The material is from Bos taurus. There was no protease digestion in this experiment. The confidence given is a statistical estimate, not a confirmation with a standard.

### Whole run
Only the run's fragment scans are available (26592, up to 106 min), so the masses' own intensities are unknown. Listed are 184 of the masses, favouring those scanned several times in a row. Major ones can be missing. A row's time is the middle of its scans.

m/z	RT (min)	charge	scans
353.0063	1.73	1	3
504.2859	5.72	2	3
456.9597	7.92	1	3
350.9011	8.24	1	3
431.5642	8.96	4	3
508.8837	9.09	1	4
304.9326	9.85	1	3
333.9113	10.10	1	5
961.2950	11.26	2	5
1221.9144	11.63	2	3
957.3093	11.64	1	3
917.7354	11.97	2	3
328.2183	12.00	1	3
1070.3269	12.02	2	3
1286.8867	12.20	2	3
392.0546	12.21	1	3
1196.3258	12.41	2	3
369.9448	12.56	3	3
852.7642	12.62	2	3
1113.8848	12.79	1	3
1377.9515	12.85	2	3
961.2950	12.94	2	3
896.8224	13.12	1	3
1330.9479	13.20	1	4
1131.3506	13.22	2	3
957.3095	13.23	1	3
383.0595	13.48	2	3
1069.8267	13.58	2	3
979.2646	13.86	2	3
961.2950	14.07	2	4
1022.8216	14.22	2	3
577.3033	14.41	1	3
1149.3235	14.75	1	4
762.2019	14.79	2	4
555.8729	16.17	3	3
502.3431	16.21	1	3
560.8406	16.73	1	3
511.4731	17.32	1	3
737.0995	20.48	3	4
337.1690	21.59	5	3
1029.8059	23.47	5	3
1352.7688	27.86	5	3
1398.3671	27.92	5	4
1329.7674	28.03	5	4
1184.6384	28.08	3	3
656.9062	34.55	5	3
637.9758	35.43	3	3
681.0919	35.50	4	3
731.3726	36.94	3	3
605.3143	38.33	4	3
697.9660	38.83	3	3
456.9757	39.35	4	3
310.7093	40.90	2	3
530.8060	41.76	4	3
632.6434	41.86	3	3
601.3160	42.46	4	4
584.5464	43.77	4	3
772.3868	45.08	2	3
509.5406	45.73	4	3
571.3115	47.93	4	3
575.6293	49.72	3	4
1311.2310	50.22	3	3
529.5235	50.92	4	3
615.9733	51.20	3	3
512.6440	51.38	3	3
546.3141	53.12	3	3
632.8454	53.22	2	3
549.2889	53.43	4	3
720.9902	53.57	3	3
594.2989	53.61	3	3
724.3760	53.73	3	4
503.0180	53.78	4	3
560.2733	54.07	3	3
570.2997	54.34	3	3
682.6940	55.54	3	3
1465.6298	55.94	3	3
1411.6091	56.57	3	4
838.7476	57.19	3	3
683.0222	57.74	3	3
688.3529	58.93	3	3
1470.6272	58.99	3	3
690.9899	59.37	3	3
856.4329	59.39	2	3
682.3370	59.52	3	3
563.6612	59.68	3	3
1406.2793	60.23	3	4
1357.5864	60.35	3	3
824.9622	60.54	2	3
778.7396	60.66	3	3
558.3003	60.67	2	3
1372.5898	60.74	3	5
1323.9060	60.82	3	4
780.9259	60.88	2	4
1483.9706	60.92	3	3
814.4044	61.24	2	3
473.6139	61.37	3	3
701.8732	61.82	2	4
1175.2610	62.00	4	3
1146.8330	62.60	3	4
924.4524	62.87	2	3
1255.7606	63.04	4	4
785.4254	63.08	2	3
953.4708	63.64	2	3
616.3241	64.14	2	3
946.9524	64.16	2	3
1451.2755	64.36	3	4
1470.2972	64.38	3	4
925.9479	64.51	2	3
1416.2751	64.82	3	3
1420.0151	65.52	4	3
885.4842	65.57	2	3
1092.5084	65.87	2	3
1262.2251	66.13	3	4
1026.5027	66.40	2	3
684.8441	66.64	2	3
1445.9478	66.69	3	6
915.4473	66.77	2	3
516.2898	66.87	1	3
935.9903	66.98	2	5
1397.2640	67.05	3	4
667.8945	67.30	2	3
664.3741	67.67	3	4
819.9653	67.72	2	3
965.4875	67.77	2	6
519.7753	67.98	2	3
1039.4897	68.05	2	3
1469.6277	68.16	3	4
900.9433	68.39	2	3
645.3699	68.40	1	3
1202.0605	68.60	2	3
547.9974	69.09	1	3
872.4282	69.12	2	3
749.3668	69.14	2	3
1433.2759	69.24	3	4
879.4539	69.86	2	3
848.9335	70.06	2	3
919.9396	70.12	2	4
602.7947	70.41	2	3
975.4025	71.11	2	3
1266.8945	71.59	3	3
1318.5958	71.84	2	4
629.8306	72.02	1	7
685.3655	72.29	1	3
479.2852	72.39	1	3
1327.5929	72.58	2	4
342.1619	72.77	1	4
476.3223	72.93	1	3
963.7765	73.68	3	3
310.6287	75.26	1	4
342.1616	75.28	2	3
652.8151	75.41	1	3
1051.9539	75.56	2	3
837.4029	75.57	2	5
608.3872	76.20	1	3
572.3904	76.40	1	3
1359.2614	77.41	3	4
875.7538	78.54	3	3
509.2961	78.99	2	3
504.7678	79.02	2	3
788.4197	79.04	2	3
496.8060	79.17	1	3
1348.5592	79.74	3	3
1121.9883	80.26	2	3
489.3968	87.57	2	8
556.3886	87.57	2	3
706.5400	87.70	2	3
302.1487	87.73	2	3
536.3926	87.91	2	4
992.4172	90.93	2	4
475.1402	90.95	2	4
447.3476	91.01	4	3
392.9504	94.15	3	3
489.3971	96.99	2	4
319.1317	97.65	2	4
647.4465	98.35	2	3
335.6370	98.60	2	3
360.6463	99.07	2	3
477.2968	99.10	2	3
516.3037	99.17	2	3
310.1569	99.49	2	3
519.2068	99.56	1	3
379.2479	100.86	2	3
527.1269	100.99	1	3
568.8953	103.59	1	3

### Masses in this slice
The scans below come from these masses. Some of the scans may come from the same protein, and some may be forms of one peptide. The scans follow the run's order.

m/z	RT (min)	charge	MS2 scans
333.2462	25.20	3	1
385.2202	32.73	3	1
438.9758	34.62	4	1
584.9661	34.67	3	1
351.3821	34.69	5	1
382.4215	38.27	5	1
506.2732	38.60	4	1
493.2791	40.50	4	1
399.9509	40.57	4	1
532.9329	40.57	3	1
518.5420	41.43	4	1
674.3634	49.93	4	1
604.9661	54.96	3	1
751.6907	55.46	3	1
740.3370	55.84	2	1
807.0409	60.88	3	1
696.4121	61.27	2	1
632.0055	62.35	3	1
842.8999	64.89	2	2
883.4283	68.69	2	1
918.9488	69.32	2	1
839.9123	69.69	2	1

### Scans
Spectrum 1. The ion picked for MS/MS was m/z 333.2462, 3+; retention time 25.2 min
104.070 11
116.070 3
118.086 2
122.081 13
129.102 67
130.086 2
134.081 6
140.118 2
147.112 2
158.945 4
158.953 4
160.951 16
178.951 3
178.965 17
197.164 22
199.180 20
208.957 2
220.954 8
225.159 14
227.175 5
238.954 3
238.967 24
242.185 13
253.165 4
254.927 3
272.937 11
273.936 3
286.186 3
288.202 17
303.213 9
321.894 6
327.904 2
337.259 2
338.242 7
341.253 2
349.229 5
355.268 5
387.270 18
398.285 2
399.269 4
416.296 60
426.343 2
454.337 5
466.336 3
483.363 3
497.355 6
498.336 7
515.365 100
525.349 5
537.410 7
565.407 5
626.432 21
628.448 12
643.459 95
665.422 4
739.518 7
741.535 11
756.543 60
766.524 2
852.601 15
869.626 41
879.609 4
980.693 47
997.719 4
Explained peaks: 147.11 y1; 303.21 y2; 416.30 y3; 515.37 y4; 643.46 y5; 756.54 y6; 869.63 y7; 242.19 b2; 355.27 b3; 483.36 b4; 129.10 y1-H2O; 130.09 y1-NH3; 286.19 y2-NH3; 398.29 y3-H2O; 399.27 y3-NH3; 497.36 y4-H2O; 498.34 y4-NH3; 626.43 y5-NH3; 739.52 y6-NH3; 852.60 y7-NH3; 225.16 b2-NH3; 337.26 b3-H2O; 338.24 b3-NH3; 466.34 b4-NH3; 565.41 b5-NH3; 997.72 precursor; 199.18 int(IL-CO); 227.18 int(IL); 341.25 int(LKV); 454.34 int(ILKV)
Peptide candidates:
1. KILKVIRK (0.50)
2. KLLKVIRK (0.50)

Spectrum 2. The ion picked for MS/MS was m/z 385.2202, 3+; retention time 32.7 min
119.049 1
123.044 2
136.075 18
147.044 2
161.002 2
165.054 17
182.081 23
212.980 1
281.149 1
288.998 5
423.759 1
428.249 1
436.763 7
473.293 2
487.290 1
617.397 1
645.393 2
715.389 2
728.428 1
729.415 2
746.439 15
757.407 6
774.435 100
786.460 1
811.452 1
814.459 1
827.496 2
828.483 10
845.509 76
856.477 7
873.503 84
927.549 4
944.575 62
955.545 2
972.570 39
Explained peaks: 182.08 y1; 281.15 y2; 645.39 b5; 774.44 b6; 873.50 b7; 972.57 b8; 757.41 b6-NH3; 856.48 b7-NH3; 428.25 b7-H2O 2+; 955.55 b8-NH3; 617.40 a5; 746.44 a6; 845.51 a7; 944.58 a8; 136.08 immonium Y
Peptide candidates:
1. RKRGFEVVY (0.90)

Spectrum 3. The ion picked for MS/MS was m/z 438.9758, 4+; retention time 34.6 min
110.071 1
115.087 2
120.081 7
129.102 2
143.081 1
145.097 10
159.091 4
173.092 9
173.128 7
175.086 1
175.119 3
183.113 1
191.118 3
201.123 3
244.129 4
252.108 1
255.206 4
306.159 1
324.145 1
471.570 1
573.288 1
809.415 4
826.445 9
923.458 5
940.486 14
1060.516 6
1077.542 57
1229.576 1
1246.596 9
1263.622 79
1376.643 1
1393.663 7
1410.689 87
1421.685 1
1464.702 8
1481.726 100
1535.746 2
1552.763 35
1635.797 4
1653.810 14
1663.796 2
Explained peaks: 175.12 y1; 573.29 y4; 826.45 y6; 940.49 y7; 1077.54 y8; 1263.62 y9; 1410.69 y10; 1481.73 y11; 1552.76 y12; 1653.81 y13; 201.12 b2; 809.42 y6-NH3; 923.46 y7-NH3; 1060.52 y8-NH3; 1246.60 y9-NH3; 1393.66 y10-NH3; 1464.70 y11-NH3; 1535.75 y12-NH3; 1635.80 y13-H2O; 183.11 b2-H2O; 173.13 a2; 115.09 int(AA-CO); 143.08 int(AA); 145.10 int(TA-CO); 173.09 int(TA); 244.13 int(TAA); 252.11 int(HN); 324.15 int(WH); 110.07 immonium H; 120.08 immonium F; 159.09 immonium W
Peptide candidates:
1. VTAAFWHNPRNHFR (0.99)

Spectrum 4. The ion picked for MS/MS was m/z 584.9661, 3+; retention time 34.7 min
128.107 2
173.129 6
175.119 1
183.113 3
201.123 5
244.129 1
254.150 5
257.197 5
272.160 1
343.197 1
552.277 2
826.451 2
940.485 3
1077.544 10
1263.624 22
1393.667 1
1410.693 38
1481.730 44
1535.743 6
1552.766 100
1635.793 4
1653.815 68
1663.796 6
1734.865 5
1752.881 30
Same neutral mass as scan 3, in a different charge state and at about the same time. Recurring here: scan 3's y6, y7, y8, y9, y10, y11, y12 and y13.
Explained peaks: 175.12 y1; 826.45 y6; 940.49 y7; 1077.54 y8; 1263.62 y9; 1410.69 y10; 1481.73 y11; 1552.77 y12; 1653.82 y13; 201.12 b2; 272.16 b3; 343.20 b4; 1393.67 y10-NH3; 1535.74 y12-NH3; 1635.79 y13-H2O; 183.11 b2-H2O; 254.15 b3-H2O; 173.13 a2; 1752.88 precursor; 244.13 int(TAA)
Peptide candidates:
1. VTAAFWHNPRNHFR (0.99)

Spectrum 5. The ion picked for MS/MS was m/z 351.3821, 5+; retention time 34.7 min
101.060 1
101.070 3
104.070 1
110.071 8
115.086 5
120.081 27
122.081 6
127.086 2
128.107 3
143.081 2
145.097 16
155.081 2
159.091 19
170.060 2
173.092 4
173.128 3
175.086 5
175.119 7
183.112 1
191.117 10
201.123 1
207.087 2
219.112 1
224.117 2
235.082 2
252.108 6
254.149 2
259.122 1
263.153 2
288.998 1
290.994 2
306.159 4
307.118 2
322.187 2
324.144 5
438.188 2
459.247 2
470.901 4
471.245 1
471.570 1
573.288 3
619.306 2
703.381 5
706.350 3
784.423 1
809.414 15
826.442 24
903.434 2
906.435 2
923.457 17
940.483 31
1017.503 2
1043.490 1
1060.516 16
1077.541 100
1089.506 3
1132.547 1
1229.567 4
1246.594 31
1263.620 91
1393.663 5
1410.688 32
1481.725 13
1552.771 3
Same neutral mass as scan 3, at another charge and at about the same time. Recurring here: that scan's y4, y6, y7, y8, y9, y10, y11 and y12.
Explained peaks: 175.12 y1; 322.19 y2; 459.25 y3; 573.29 y4; 826.44 y6; 940.48 y7; 1077.54 y8; 1263.62 y9; 1410.69 y10; 470.90 y10 3+; 1481.73 y11; 1552.77 y12; 201.12 b2; 809.41 y6-NH3; 923.46 y7-NH3; 1060.52 y8-NH3; 1246.59 y9-NH3; 1393.66 y10-NH3; 183.11 b2-H2O; 254.15 b3-H2O; 173.13 a2; 115.09 int(AA-CO); 143.08 int(AA); 145.10 int(TA-CO); 155.08 int(TA-H2O); 173.09 int(TA); 191.12 int(AF-CO); 219.11 int(AF); 252.11 int(HN); 324.14 int(WH); 438.19 int(WHN); 110.07 immonium H; 120.08 immonium F; 159.09 immonium W
Peptide candidates:
1. VTAAFWHNPRNHFR (0.99)

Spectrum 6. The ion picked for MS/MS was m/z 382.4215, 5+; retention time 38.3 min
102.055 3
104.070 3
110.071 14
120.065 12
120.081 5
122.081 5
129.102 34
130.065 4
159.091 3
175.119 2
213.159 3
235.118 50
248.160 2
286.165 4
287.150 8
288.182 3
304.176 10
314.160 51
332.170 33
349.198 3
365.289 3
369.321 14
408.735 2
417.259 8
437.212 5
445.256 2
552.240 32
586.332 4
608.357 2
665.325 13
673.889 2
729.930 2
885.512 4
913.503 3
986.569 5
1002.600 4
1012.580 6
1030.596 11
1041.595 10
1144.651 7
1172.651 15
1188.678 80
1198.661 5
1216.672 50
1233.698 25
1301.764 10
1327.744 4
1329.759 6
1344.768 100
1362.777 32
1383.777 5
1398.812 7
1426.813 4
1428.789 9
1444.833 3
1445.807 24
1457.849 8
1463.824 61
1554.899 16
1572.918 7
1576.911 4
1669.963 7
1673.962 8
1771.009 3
Explained peaks: 120.07 y1; 248.16 y2; 1463.82 y11; 1576.91 y12; 1673.96 y13; 1771.01 y14; 235.12 b2; 332.17 b3; 445.26 b4; 102.06 y1-H2O; 1445.81 y11-H2O; 314.16 b3-H2O; 304.18 a3; 417.26 a4; 110.07 immonium H; 120.08 immonium F; 159.09 immonium W
Peptide candidates:
1. HPPIFRPMKRITWKT (0.90)

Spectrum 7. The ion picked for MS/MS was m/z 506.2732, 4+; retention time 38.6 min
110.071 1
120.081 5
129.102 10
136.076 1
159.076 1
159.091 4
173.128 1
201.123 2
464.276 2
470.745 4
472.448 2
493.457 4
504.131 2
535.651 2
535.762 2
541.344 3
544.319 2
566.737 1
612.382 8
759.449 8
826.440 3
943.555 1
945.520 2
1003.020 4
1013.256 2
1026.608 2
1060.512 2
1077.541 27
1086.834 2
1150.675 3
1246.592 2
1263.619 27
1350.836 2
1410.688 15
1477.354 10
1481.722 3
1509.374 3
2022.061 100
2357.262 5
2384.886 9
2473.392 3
Compared with scan 4, this peptide measures about 269.19 Da heavier. Recurring here: that scan's y6, y8, y9, y10 and y11. Shifted by that mass: that scan's b3 to 541.34 (b5 here), b4 to 612.38 (b6 here).
Explained peaks: 826.44 y6; 470.75 y7 2+; 1077.54 y8; 1263.62 y9; 1410.69 y10; 1481.72 y11; 541.34 b5; 612.38 b6; 759.45 b7; 945.52 b8; 1060.51 y8-NH3; 1246.59 y9-NH3; 2022.06 precursor; 110.07 immonium H; 120.08 immonium F; 159.09 immonium W
Peptide candidates:
1. LRVTAAFWHNPRNHFR (0.90)

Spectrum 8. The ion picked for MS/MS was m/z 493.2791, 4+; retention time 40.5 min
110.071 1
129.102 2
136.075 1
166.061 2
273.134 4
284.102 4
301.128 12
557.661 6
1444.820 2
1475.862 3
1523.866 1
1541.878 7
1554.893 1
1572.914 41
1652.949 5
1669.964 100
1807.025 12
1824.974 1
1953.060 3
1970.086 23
Explained peaks: 1475.86 y11; 1572.91 y12; 1669.96 y13; 1807.03 y14; 301.13 b2; 129.10 y1-H2O; 1554.89 y12-H2O; 1652.95 y13-NH3; 273.13 a2; 1970.09 precursor; 110.07 immonium H; 136.08 immonium Y
Peptide candidates:
1. YHPPIFRPMKRITWK (0.90)

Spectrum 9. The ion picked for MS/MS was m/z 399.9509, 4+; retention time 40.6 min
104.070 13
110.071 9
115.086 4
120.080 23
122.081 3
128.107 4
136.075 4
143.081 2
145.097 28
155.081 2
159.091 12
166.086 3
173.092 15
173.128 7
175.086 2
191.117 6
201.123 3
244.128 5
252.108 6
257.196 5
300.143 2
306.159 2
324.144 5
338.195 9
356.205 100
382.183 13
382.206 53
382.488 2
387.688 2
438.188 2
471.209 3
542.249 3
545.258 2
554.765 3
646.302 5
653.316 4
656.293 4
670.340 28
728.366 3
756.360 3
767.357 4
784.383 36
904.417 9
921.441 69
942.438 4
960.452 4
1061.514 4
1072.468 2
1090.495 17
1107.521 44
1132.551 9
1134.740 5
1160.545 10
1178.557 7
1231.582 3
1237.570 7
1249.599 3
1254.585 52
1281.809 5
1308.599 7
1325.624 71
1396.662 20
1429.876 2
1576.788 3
Relative to scan 3, the neutral mass is about 156.10 Da lighter. Recurring here: that scan's b2. Moved by the same mass: that scan's y6 to 670.34 (y5 here), y7 to 784.38 (y6 here), y8 to 921.44 (y7 here), y9 to 1107.52 (y8 here), y10 to 1254.59 (y9 here).
Explained peaks: 166.09 y1; 670.34 y5; 784.38 y6; 921.44 y7; 1107.52 y8; 1254.59 y9; 1325.62 y10; 1396.66 y11; 201.12 b2; 653.32 y5-NH3; 767.36 y6-NH3; 904.42 y7-NH3; 1090.50 y8-NH3; 1237.57 y9-NH3; 1308.60 y10-NH3; 173.13 a2; 115.09 int(AA-CO); 143.08 int(AA); 145.10 int(TA-CO); 155.08 int(TA-H2O); 173.09 int(TA); 244.13 int(TAA); 252.11 int(HN); 324.14 int(WH); 438.19 int(WHN); 471.21 int(FWH); 542.25 int(AFWH); 110.07 immonium H; 120.08 immonium F; 159.09 immonium W
Peptide candidates:
1. VTAAFWHNPRNHF (0.99)

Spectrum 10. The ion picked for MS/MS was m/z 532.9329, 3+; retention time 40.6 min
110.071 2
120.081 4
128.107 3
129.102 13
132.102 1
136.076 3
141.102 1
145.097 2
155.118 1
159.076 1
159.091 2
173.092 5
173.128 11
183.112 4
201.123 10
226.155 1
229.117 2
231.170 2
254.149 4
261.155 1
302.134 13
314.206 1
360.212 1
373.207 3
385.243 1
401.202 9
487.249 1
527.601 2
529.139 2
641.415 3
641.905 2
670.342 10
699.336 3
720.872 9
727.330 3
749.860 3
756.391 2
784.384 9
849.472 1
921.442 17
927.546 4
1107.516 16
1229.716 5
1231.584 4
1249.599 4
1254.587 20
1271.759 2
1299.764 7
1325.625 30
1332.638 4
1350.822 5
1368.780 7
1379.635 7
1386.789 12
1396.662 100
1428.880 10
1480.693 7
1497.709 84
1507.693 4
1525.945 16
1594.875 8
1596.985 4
The same neutral mass as scan 9, at another charge and at about the same time. The peaks in common include that scan's b2, y5, y6, y7, y8, y9, y10 and y11.
Explained peaks: 670.34 y5; 784.38 y6; 921.44 y7; 1107.52 y8; 1254.59 y9; 1325.63 y10; 1396.66 y11; 1497.71 y12; 201.12 b2; 1379.64 y11-NH3; 1480.69 y12-NH3; 183.11 b2-H2O; 254.15 b3-H2O; 173.13 a2; 145.10 int(TA-CO); 173.09 int(TA); 110.07 immonium H; 120.08 immonium F; 159.09 immonium W
Peptide candidates:
1. VTAAFWHNPRNHF (0.99)

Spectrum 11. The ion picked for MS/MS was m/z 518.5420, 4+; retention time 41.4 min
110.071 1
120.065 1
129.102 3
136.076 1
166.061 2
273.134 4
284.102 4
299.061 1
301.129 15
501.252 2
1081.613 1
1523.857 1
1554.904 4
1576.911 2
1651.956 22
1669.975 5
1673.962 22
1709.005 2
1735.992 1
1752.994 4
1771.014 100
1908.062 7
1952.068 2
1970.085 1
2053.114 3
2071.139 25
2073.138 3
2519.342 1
Against scan 8, the neutral mass is about 101.05 Da heavier. Recurring here: scan 8's b2. Shifted by that mass: scan 8's y11 to 1576.91 (y12 here), y12 to 1673.96 (y13 here), y13 to 1771.01 (y14 here), y14 to 1908.06 (y15 here).
Explained peaks: 120.07 y1; 1576.91 y12; 1673.96 y13; 1771.01 y14; 1908.06 y15; 301.13 b2; 1952.07 b15; 1752.99 y14-H2O; 273.13 a2; 2071.14 precursor; 110.07 immonium H; 136.08 immonium Y
Peptide candidates:
1. YHPPIFRPMKRITWKT (0.90)

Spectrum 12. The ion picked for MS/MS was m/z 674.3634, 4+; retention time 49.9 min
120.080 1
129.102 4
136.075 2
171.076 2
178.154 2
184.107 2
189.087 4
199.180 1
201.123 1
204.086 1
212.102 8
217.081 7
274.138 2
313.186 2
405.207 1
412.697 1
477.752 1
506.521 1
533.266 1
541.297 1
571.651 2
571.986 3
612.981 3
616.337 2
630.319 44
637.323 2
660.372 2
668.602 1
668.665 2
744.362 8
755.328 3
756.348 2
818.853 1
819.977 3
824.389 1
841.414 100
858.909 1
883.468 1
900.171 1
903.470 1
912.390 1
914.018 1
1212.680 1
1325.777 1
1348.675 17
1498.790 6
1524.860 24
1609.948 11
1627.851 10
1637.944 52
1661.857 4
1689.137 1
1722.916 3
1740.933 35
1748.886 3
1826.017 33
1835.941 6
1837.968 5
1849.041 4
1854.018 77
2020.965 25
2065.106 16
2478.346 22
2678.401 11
Explained peaks: 405.21 y3; 533.27 y4; 630.32 y5; 744.36 y6; 841.41 y7; 477.75 y8 2+; 2478.35 y22; 217.08 b2; 1627.85 b15; 1740.93 b16; 1854.02 b17; 2065.11 b19; 824.39 y7-NH3; 412.70 y7-NH3 2+; 1722.92 b16-H2O; 189.09 a2; 1826.02 a17; 184.11 int(PN-CO); 212.10 int(PN); 313.19 int(PSK); 541.30 int(PSKLD)
Peptide candidates:
1. TDPSKLDSGKELKIDIIPNPQERT (0.90)

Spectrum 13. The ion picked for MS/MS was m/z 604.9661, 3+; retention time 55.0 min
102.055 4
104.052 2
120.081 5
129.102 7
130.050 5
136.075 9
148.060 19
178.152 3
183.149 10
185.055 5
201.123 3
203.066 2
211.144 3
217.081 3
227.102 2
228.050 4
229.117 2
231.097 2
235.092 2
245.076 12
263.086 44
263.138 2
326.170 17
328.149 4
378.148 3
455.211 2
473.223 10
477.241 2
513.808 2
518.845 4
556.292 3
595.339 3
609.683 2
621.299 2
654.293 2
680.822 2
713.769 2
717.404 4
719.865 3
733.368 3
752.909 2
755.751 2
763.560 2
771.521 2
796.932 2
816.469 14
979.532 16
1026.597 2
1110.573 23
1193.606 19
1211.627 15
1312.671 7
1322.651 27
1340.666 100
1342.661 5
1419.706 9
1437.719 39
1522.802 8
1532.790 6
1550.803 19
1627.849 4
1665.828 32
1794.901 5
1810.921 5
Explained peaks: 148.06 y1; 263.09 y2; 473.22 y4; 717.40 b6; 816.47 b7; 979.53 b8; 1110.57 b9; 1211.63 b10; 1340.67 b11; 1437.72 b12; 1550.80 b13; 1665.83 b14; 130.05 y1-H2O; 245.08 y2-H2O; 455.21 y4-H2O; 1193.61 b10-H2O; 1322.65 b11-H2O; 1419.71 b12-H2O; 1532.79 b13-H2O; 1312.67 a11; 1522.80 a13; 183.15 int(PI-CO); 201.12 int(EV-CO); 211.14 int(PI); 227.10 int(EP); 229.12 int(EV); 231.10 int(TE); 263.14 int(VY); 326.17 int(PID); 328.15 int(TEP); 102.06 immonium E; 104.05 immonium M; 120.08 immonium F; 136.08 immonium Y
Peptide candidates:
1. KRGFEVVYMTEPIDE (0.99)

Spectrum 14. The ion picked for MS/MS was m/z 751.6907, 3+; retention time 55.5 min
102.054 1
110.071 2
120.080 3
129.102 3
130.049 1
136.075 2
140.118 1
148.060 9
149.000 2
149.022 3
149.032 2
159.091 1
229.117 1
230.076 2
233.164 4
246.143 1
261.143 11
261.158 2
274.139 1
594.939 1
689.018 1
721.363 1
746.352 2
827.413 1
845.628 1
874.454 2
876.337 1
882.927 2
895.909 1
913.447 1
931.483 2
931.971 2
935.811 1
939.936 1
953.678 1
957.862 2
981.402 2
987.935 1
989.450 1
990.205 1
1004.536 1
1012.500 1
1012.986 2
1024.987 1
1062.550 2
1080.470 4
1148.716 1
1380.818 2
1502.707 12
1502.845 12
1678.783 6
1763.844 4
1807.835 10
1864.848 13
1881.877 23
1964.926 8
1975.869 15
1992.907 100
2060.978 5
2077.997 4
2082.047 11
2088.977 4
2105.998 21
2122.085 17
Explained peaks: 148.06 y1; 261.14 y2; 1012.50 y17 2+; 230.08 b2; 981.40 b8; 1080.47 b9; 1678.78 b14; 1807.84 b15; 1864.85 b16; 1992.91 b17; 2106.00 b18; 130.05 y1-H2O; 895.91 b15-NH3 2+; 1975.87 b17-NH3; 2088.98 b18-NH3; 1964.93 a17; 2078.00 a18; 229.12 int(VE); 102.05 immonium E; 110.07 immonium H; 120.08 immonium F; 159.09 immonium W
Peptide candidates:
1. NDWEDHLAVKHFSVEGQLE (0.90)

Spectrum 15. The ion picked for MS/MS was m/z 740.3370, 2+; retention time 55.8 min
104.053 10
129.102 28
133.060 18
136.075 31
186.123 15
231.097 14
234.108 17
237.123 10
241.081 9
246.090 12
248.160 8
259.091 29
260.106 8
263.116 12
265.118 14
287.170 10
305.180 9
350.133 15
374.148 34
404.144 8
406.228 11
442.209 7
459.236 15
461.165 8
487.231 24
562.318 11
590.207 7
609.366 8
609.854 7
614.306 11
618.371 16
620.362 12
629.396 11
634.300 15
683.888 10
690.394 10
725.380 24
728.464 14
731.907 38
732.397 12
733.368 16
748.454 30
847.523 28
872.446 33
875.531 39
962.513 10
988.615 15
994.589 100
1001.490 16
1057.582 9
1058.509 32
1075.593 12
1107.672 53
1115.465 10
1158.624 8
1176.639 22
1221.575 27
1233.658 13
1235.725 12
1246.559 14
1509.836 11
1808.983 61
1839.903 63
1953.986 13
Explained peaks: 133.06 y1; 234.11 y2; 562.32 y5; 725.38 y6; 872.45 y7; 1001.49 y8; 1058.51 y9; 1221.58 y10; 259.09 b2; 1246.56 b10; 241.08 b2-H2O; 404.14 b3-H2O; 461.17 b4-H2O; 590.21 b5-H2O; 1115.47 b9-H2O; 231.10 a2; 350.13 int(EYG); 136.08 immonium Y
Peptide candidates:
1. EEYGEFYKSLTN (0.99)
Likely also present: GGMQIFVKTLTGKT/2 at m/z 740.91, with 246.09 b3; 248.16 y2; 305.18 y3; 374.15 b4; 406.23 y4; 487.23 b5; 620.36 y6; 634.30 b6; 733.37 b7; 748.45 y7; 847.52 y8; 962.51 b9; 994.59 y9; 1075.59 b10; 1107.67 y10; 1176.64 b11; 1233.66 b12; 1235.73 y11

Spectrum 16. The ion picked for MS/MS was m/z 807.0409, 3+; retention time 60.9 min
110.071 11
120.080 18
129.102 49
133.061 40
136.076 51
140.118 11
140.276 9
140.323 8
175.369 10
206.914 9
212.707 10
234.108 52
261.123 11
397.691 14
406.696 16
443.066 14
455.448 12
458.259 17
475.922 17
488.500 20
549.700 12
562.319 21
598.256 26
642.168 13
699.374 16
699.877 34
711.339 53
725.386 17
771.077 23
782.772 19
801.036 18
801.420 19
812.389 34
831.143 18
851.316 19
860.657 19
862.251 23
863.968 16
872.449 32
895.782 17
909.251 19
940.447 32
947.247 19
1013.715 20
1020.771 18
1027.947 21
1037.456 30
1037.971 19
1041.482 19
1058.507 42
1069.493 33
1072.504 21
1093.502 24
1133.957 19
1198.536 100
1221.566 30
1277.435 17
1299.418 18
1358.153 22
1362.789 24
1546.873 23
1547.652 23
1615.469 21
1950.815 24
Relative to scan 15, this peptide measures about 939.44 Da heavier. Shared peaks include scan 15's y1, y2, y5, y6, y7, y9 and y10. Shifted by that mass: that scan's b2 to 1198.54 (b10 here).
Explained peaks: 133.06 y1; 234.11 y2; 562.32 y5; 725.39 y6; 872.45 y7; 1058.51 y9; 1221.57 y10; 598.26 b5; 711.34 b6; 812.39 b7; 406.70 b7 2+; 940.45 b8; 1069.49 b9; 1198.54 b10; 1547.65 b13; 1093.50 b18 2+; 1041.48 y9-NH3; 397.69 b7-H2O 2+; 1027.95 b17-H2O 2+; 801.04 precursor-H2O 3+; 120.08 immonium F; 136.08 immonium Y
Peptide candidates:
1. RNPDDITQEEYGEFYKSLTN (0.99)

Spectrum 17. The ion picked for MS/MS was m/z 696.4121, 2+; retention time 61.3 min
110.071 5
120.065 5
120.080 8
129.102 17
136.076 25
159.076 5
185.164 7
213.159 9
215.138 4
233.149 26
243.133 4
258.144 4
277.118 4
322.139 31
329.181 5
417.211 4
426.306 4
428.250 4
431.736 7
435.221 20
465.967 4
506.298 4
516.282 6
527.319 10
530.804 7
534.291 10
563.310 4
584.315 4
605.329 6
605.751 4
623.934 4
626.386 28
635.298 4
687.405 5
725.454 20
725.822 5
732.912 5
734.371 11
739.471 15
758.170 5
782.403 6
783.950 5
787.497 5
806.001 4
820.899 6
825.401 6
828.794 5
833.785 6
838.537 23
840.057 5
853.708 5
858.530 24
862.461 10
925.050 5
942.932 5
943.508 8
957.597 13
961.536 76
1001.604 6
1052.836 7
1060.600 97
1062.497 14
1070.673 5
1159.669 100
Explained peaks: 120.07 y1; 233.15 y2; 787.50 y7; 858.53 y8; 957.60 y9; 1070.67 y10; 159.08 b2; 322.14 b3; 435.22 b4; 534.29 b5; 605.33 b6; 734.37 b7; 862.46 b8; 431.74 b8 2+; 961.54 b9; 1060.60 b10; 530.80 b10 2+; 1159.67 b11; 215.14 y2-H2O; 417.21 b4-H2O; 516.28 b5-H2O; 506.30 a5; 687.41 precursor-H2O 2+; 185.16 int(LV-CO); 213.16 int(LV); 258.14 int(EK); 329.18 int(AEK); 426.31 int(KVVV); 428.25 int(VAEK); 136.08 immonium Y
Peptide candidates:
1. SAYLVAEKVVVIT (0.99)

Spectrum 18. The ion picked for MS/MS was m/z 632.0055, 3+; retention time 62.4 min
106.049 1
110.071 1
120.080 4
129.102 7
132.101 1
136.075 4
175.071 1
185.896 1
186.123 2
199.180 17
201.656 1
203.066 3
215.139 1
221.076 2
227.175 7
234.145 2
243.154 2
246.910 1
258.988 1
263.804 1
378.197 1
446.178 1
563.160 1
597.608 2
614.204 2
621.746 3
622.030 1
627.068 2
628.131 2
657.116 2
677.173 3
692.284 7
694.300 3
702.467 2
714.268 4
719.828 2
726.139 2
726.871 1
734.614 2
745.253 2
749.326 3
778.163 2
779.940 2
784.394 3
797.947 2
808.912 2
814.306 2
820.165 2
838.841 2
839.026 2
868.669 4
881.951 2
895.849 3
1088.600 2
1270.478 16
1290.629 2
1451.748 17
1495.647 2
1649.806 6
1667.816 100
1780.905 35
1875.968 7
Explained peaks: 106.05 y1; 234.15 y2; 378.20 y4; 694.30 y7; 1451.75 y13; 1667.82 y15; 1780.91 y16; 227.18 b2; 1649.81 y15-H2O; 881.95 y16-H2O 2+; 199.18 a2; 175.07 int(SD-CO); 186.12 int(GK); 203.07 int(SD); 215.14 int(LT); 120.08 immonium F
Peptide candidates:
1. ILTDLRVFELNSDSGKS (0.90)

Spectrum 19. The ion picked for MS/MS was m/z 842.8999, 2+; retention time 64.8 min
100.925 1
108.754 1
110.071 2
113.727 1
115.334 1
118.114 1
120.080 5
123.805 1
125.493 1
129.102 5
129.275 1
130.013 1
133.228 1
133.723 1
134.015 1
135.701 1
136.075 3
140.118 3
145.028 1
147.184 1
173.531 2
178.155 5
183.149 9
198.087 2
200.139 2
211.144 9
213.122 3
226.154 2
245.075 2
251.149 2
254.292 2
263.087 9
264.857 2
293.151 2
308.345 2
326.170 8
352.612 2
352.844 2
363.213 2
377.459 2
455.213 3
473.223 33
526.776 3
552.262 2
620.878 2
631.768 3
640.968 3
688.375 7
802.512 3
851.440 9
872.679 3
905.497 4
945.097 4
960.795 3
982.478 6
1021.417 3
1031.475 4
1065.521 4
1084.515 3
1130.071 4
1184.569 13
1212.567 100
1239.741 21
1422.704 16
Against scan 13, this peptide measures about 128.09 Da lighter. Recurring here: scan 13's y2 and y4. Moved by the same mass: that scan's b7 to 688.38 (b6 here), b8 to 851.44 (b7 here), b9 to 982.48 (b8 here), b11 to 1212.57 (b10 here), b13 to 1422.70 (b12 here).
Explained peaks: 263.09 y2; 473.22 y4; 688.38 b6; 851.44 b7; 982.48 b8; 1212.57 b10; 1422.70 b12; 245.08 y2-H2O; 455.21 y4-H2O; 1065.52 b9-H2O; 1184.57 a10; 183.15 int(PI-CO); 211.14 int(PI); 326.17 int(PID); 120.08 immonium F; 136.08 immonium Y
Peptide candidates:
1. RGFEVVYMTEPIDE (0.90)

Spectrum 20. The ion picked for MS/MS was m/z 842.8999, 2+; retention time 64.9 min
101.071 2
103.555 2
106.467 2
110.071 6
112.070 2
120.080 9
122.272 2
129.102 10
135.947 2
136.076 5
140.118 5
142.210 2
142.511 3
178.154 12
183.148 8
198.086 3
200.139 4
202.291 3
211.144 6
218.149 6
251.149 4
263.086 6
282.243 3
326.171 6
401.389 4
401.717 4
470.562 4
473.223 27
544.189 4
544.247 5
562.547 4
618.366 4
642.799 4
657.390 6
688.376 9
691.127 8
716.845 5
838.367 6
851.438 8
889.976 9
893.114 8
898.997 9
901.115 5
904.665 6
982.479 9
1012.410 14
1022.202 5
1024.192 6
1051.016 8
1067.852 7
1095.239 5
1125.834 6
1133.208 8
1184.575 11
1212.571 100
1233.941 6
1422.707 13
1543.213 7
Same precursor as scan 19 and at about the same time. Shared peaks include scan 19's b6, b7, b8, b10, b12, y2 and y4.
Explained peaks: 263.09 y2; 473.22 y4; 688.38 b6; 851.44 b7; 982.48 b8; 1212.57 b10; 1422.71 b12; 1184.58 a10; 183.15 int(PI-CO); 211.14 int(PI); 326.17 int(PID); 120.08 immonium F; 136.08 immonium Y
Peptide candidates:
1. RGFEVVYMTEPIDE (0.90)

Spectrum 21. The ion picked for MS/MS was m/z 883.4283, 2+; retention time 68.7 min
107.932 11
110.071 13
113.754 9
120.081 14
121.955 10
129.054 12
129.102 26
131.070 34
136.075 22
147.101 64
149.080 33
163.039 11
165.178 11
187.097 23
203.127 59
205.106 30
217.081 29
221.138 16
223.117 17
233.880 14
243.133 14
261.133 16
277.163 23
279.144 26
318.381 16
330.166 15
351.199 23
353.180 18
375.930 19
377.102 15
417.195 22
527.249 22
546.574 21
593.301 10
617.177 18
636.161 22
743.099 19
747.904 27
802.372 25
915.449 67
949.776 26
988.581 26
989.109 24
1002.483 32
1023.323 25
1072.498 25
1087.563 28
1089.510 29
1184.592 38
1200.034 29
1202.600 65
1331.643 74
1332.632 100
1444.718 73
Explained peaks: 802.37 b7; 915.45 b8; 1002.48 b9; 1089.51 b10; 1202.60 b11; 1331.64 b12; 1444.72 b13; 417.20 y4-H2O; 1072.50 b10-NH3; 1184.59 b11-H2O; 330.17 int(SEL)
Peptide candidates:
1. DSRSELNLSSLELTDS (0.90)

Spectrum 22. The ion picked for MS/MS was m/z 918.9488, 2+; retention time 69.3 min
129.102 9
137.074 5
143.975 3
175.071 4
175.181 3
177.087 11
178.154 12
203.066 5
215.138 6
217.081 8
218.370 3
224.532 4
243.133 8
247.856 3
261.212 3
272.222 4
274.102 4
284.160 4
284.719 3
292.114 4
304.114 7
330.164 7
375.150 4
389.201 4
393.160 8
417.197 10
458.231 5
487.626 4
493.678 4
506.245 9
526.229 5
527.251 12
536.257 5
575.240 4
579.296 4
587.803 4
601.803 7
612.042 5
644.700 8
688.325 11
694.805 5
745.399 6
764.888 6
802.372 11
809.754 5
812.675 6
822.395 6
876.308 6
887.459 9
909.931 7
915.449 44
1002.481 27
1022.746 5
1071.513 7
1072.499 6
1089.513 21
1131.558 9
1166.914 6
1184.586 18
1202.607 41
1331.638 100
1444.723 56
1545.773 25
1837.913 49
Relative to scan 21, this peptide measures about 71.04 Da heavier. Recurring here: scan 21's b7, b8, b9, b10, b11, b12 and b13.
Explained peaks: 177.09 y2; 292.11 y3; 393.16 y4; 506.25 y5; 203.07 b2; 575.24 b5; 688.33 b6; 802.37 b7; 915.45 b8; 458.23 b8 2+; 1002.48 b9; 1089.51 b10; 1202.61 b11; 601.80 b11 2+; 1331.64 b12; 1444.72 b13; 1545.77 b14; 274.10 y3-H2O; 375.15 y4-H2O; 1131.56 y11-H2O; 1071.51 b10-H2O; 536.26 b10-H2O 2+; 1184.59 b11-H2O; 822.40 b15-NH3 2+; 175.07 a2; 887.46 a8; 909.93 precursor-H2O 2+; 215.14 int(LT); 217.08 int(SE); 243.13 int(EL); 304.11 int(TDS); 330.16 int(SEL); 417.20 int(SSLE)
Peptide candidates:
1. DSRSELNLSSLELTDSA (0.99)

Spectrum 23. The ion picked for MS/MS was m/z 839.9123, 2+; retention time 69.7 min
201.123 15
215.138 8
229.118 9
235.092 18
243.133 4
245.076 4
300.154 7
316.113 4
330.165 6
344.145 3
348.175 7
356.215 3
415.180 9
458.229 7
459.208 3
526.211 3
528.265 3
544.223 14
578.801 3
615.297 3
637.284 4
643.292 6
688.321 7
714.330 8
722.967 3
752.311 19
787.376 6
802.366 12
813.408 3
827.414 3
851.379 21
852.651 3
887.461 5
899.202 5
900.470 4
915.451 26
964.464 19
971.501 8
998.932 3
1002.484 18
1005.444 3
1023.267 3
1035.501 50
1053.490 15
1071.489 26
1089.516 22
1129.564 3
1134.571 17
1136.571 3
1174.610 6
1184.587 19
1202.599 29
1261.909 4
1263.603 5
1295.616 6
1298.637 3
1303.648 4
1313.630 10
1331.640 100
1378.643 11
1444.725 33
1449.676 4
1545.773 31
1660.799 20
Compared with scan 21, the neutral mass is about 87.03 Da lighter. The peaks in common include scan 21's b7, b8, b9, b10, b11, b12 and b13.
Explained peaks: 235.09 y2; 348.18 y3; 688.32 b6; 802.37 b7; 915.45 b8; 458.23 b8 2+; 1002.48 b9; 1089.52 b10; 1202.60 b11; 1331.64 b12; 1444.73 b13; 1545.77 b14; 330.17 y3-H2O; 459.21 y4-H2O; 1184.59 b11-H2O; 1313.63 b12-H2O; 887.46 a8; 1174.61 a11; 1303.65 a12; 201.12 int(LS); 215.14 int(LT); 243.13 int(EL); 356.22 int(LEL)
Peptide candidates:
1. DSRSELNLSSLELTD (0.99)
Likely also present: DLADEVALVDVM[+15.9949]EDK/2 at m/z 839.40, with 229.12 b2; 300.15 b3; 415.18 b4; 544.22 b5; 637.28 y5; 643.29 b6; 714.33 b7; 752.31 y6; 827.41 b8; 851.38 y7; 964.46 y8; 1035.50 y9; 1134.57 y10; 1263.60 y11; 1378.64 y12; 1449.68 y13

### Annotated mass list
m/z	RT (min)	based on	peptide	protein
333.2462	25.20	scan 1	KILKVIRK (I or L uncertain)	HSP90AB1 (or a close relative)
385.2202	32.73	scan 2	RKRGFEVVY	HSP90AB1
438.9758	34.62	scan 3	VTAAFWHNPRNHFR	Ig-like domain-containing protein (A5PJF1)
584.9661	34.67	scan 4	VTAAFWHNPRNHFR	Ig-like domain-containing protein (A5PJF1)
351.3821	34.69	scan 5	VTAAFWHNPRNHFR	Ig-like domain-containing protein (A5PJF1)
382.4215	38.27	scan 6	HPPIFRPMKRITWKT	NIF3L1
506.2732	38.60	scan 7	LRVTAAFWHNPRNHFR	Ig-like domain-containing protein (A5PJF1)
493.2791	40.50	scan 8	YHPPIFRPMKRITWK	NIF3L1
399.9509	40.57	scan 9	VTAAFWHNPRNHF	Ig-like domain-containing protein (A5PJF1)
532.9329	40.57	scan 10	VTAAFWHNPRNHF	Ig-like domain-containing protein (A5PJF1)
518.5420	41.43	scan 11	YHPPIFRPMKRITWKT	NIF3L1
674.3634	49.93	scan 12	TDPSKLDSGKELKIDIIPNPQERT	HSP90AB1
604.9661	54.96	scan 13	KRGFEVVYMTEPIDE	HSP90AB1
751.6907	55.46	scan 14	NDWEDHLAVKHFSVEGQLE	HSP90AB1 (or a close relative)
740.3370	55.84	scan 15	EEYGEFYKSLTN	HSP90AB1 (or a close relative)
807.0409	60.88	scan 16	RNPDDITQEEYGEFYKSLTN	HSP90AB1
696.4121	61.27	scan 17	SAYLVAEKVVVIT	HSP90AB1
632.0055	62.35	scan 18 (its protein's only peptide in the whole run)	ILTDLRVFELNSDSGKS	BSDC1 (rests on one peptide)
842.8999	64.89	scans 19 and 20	RGFEVVYMTEPIDE	HSP90AB1
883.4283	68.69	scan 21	DSRSELNLSSLELTDS	Ig-like domain-containing protein (A5PJF1)
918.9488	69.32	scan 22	DSRSELNLSSLELTDSA	Ig-like domain-containing protein (A5PJF1)
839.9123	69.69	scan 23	DSRSELNLSSLELTD	Ig-like domain-containing protein (A5PJF1)

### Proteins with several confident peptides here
- Scans 1, 2, 12, 13, 14, 15, 16, 17, 19 and 20: 9 peptides of Heat shock protein HSP 90-beta (HSP90AB1, Q76LV1). These scans cover residues 60-83, 135-147, 291-328, 399-406 and 504-519 of its 724 residues. 3 of the peptides could also come from a close relative.
- Scans 3, 4, 5, 7, 9, 10, 21, 22 and 23: 6 peptides of Ig-like domain-containing protein (A5PJF1). These scans cover residues 90-106 and 213-228 of its 311 residues.
- Scans 6, 8 and 11: 3 peptides of NIF3-like protein 1 (NIF3L1, Q05B89). These scans cover residues 92-107 of its 377 residues.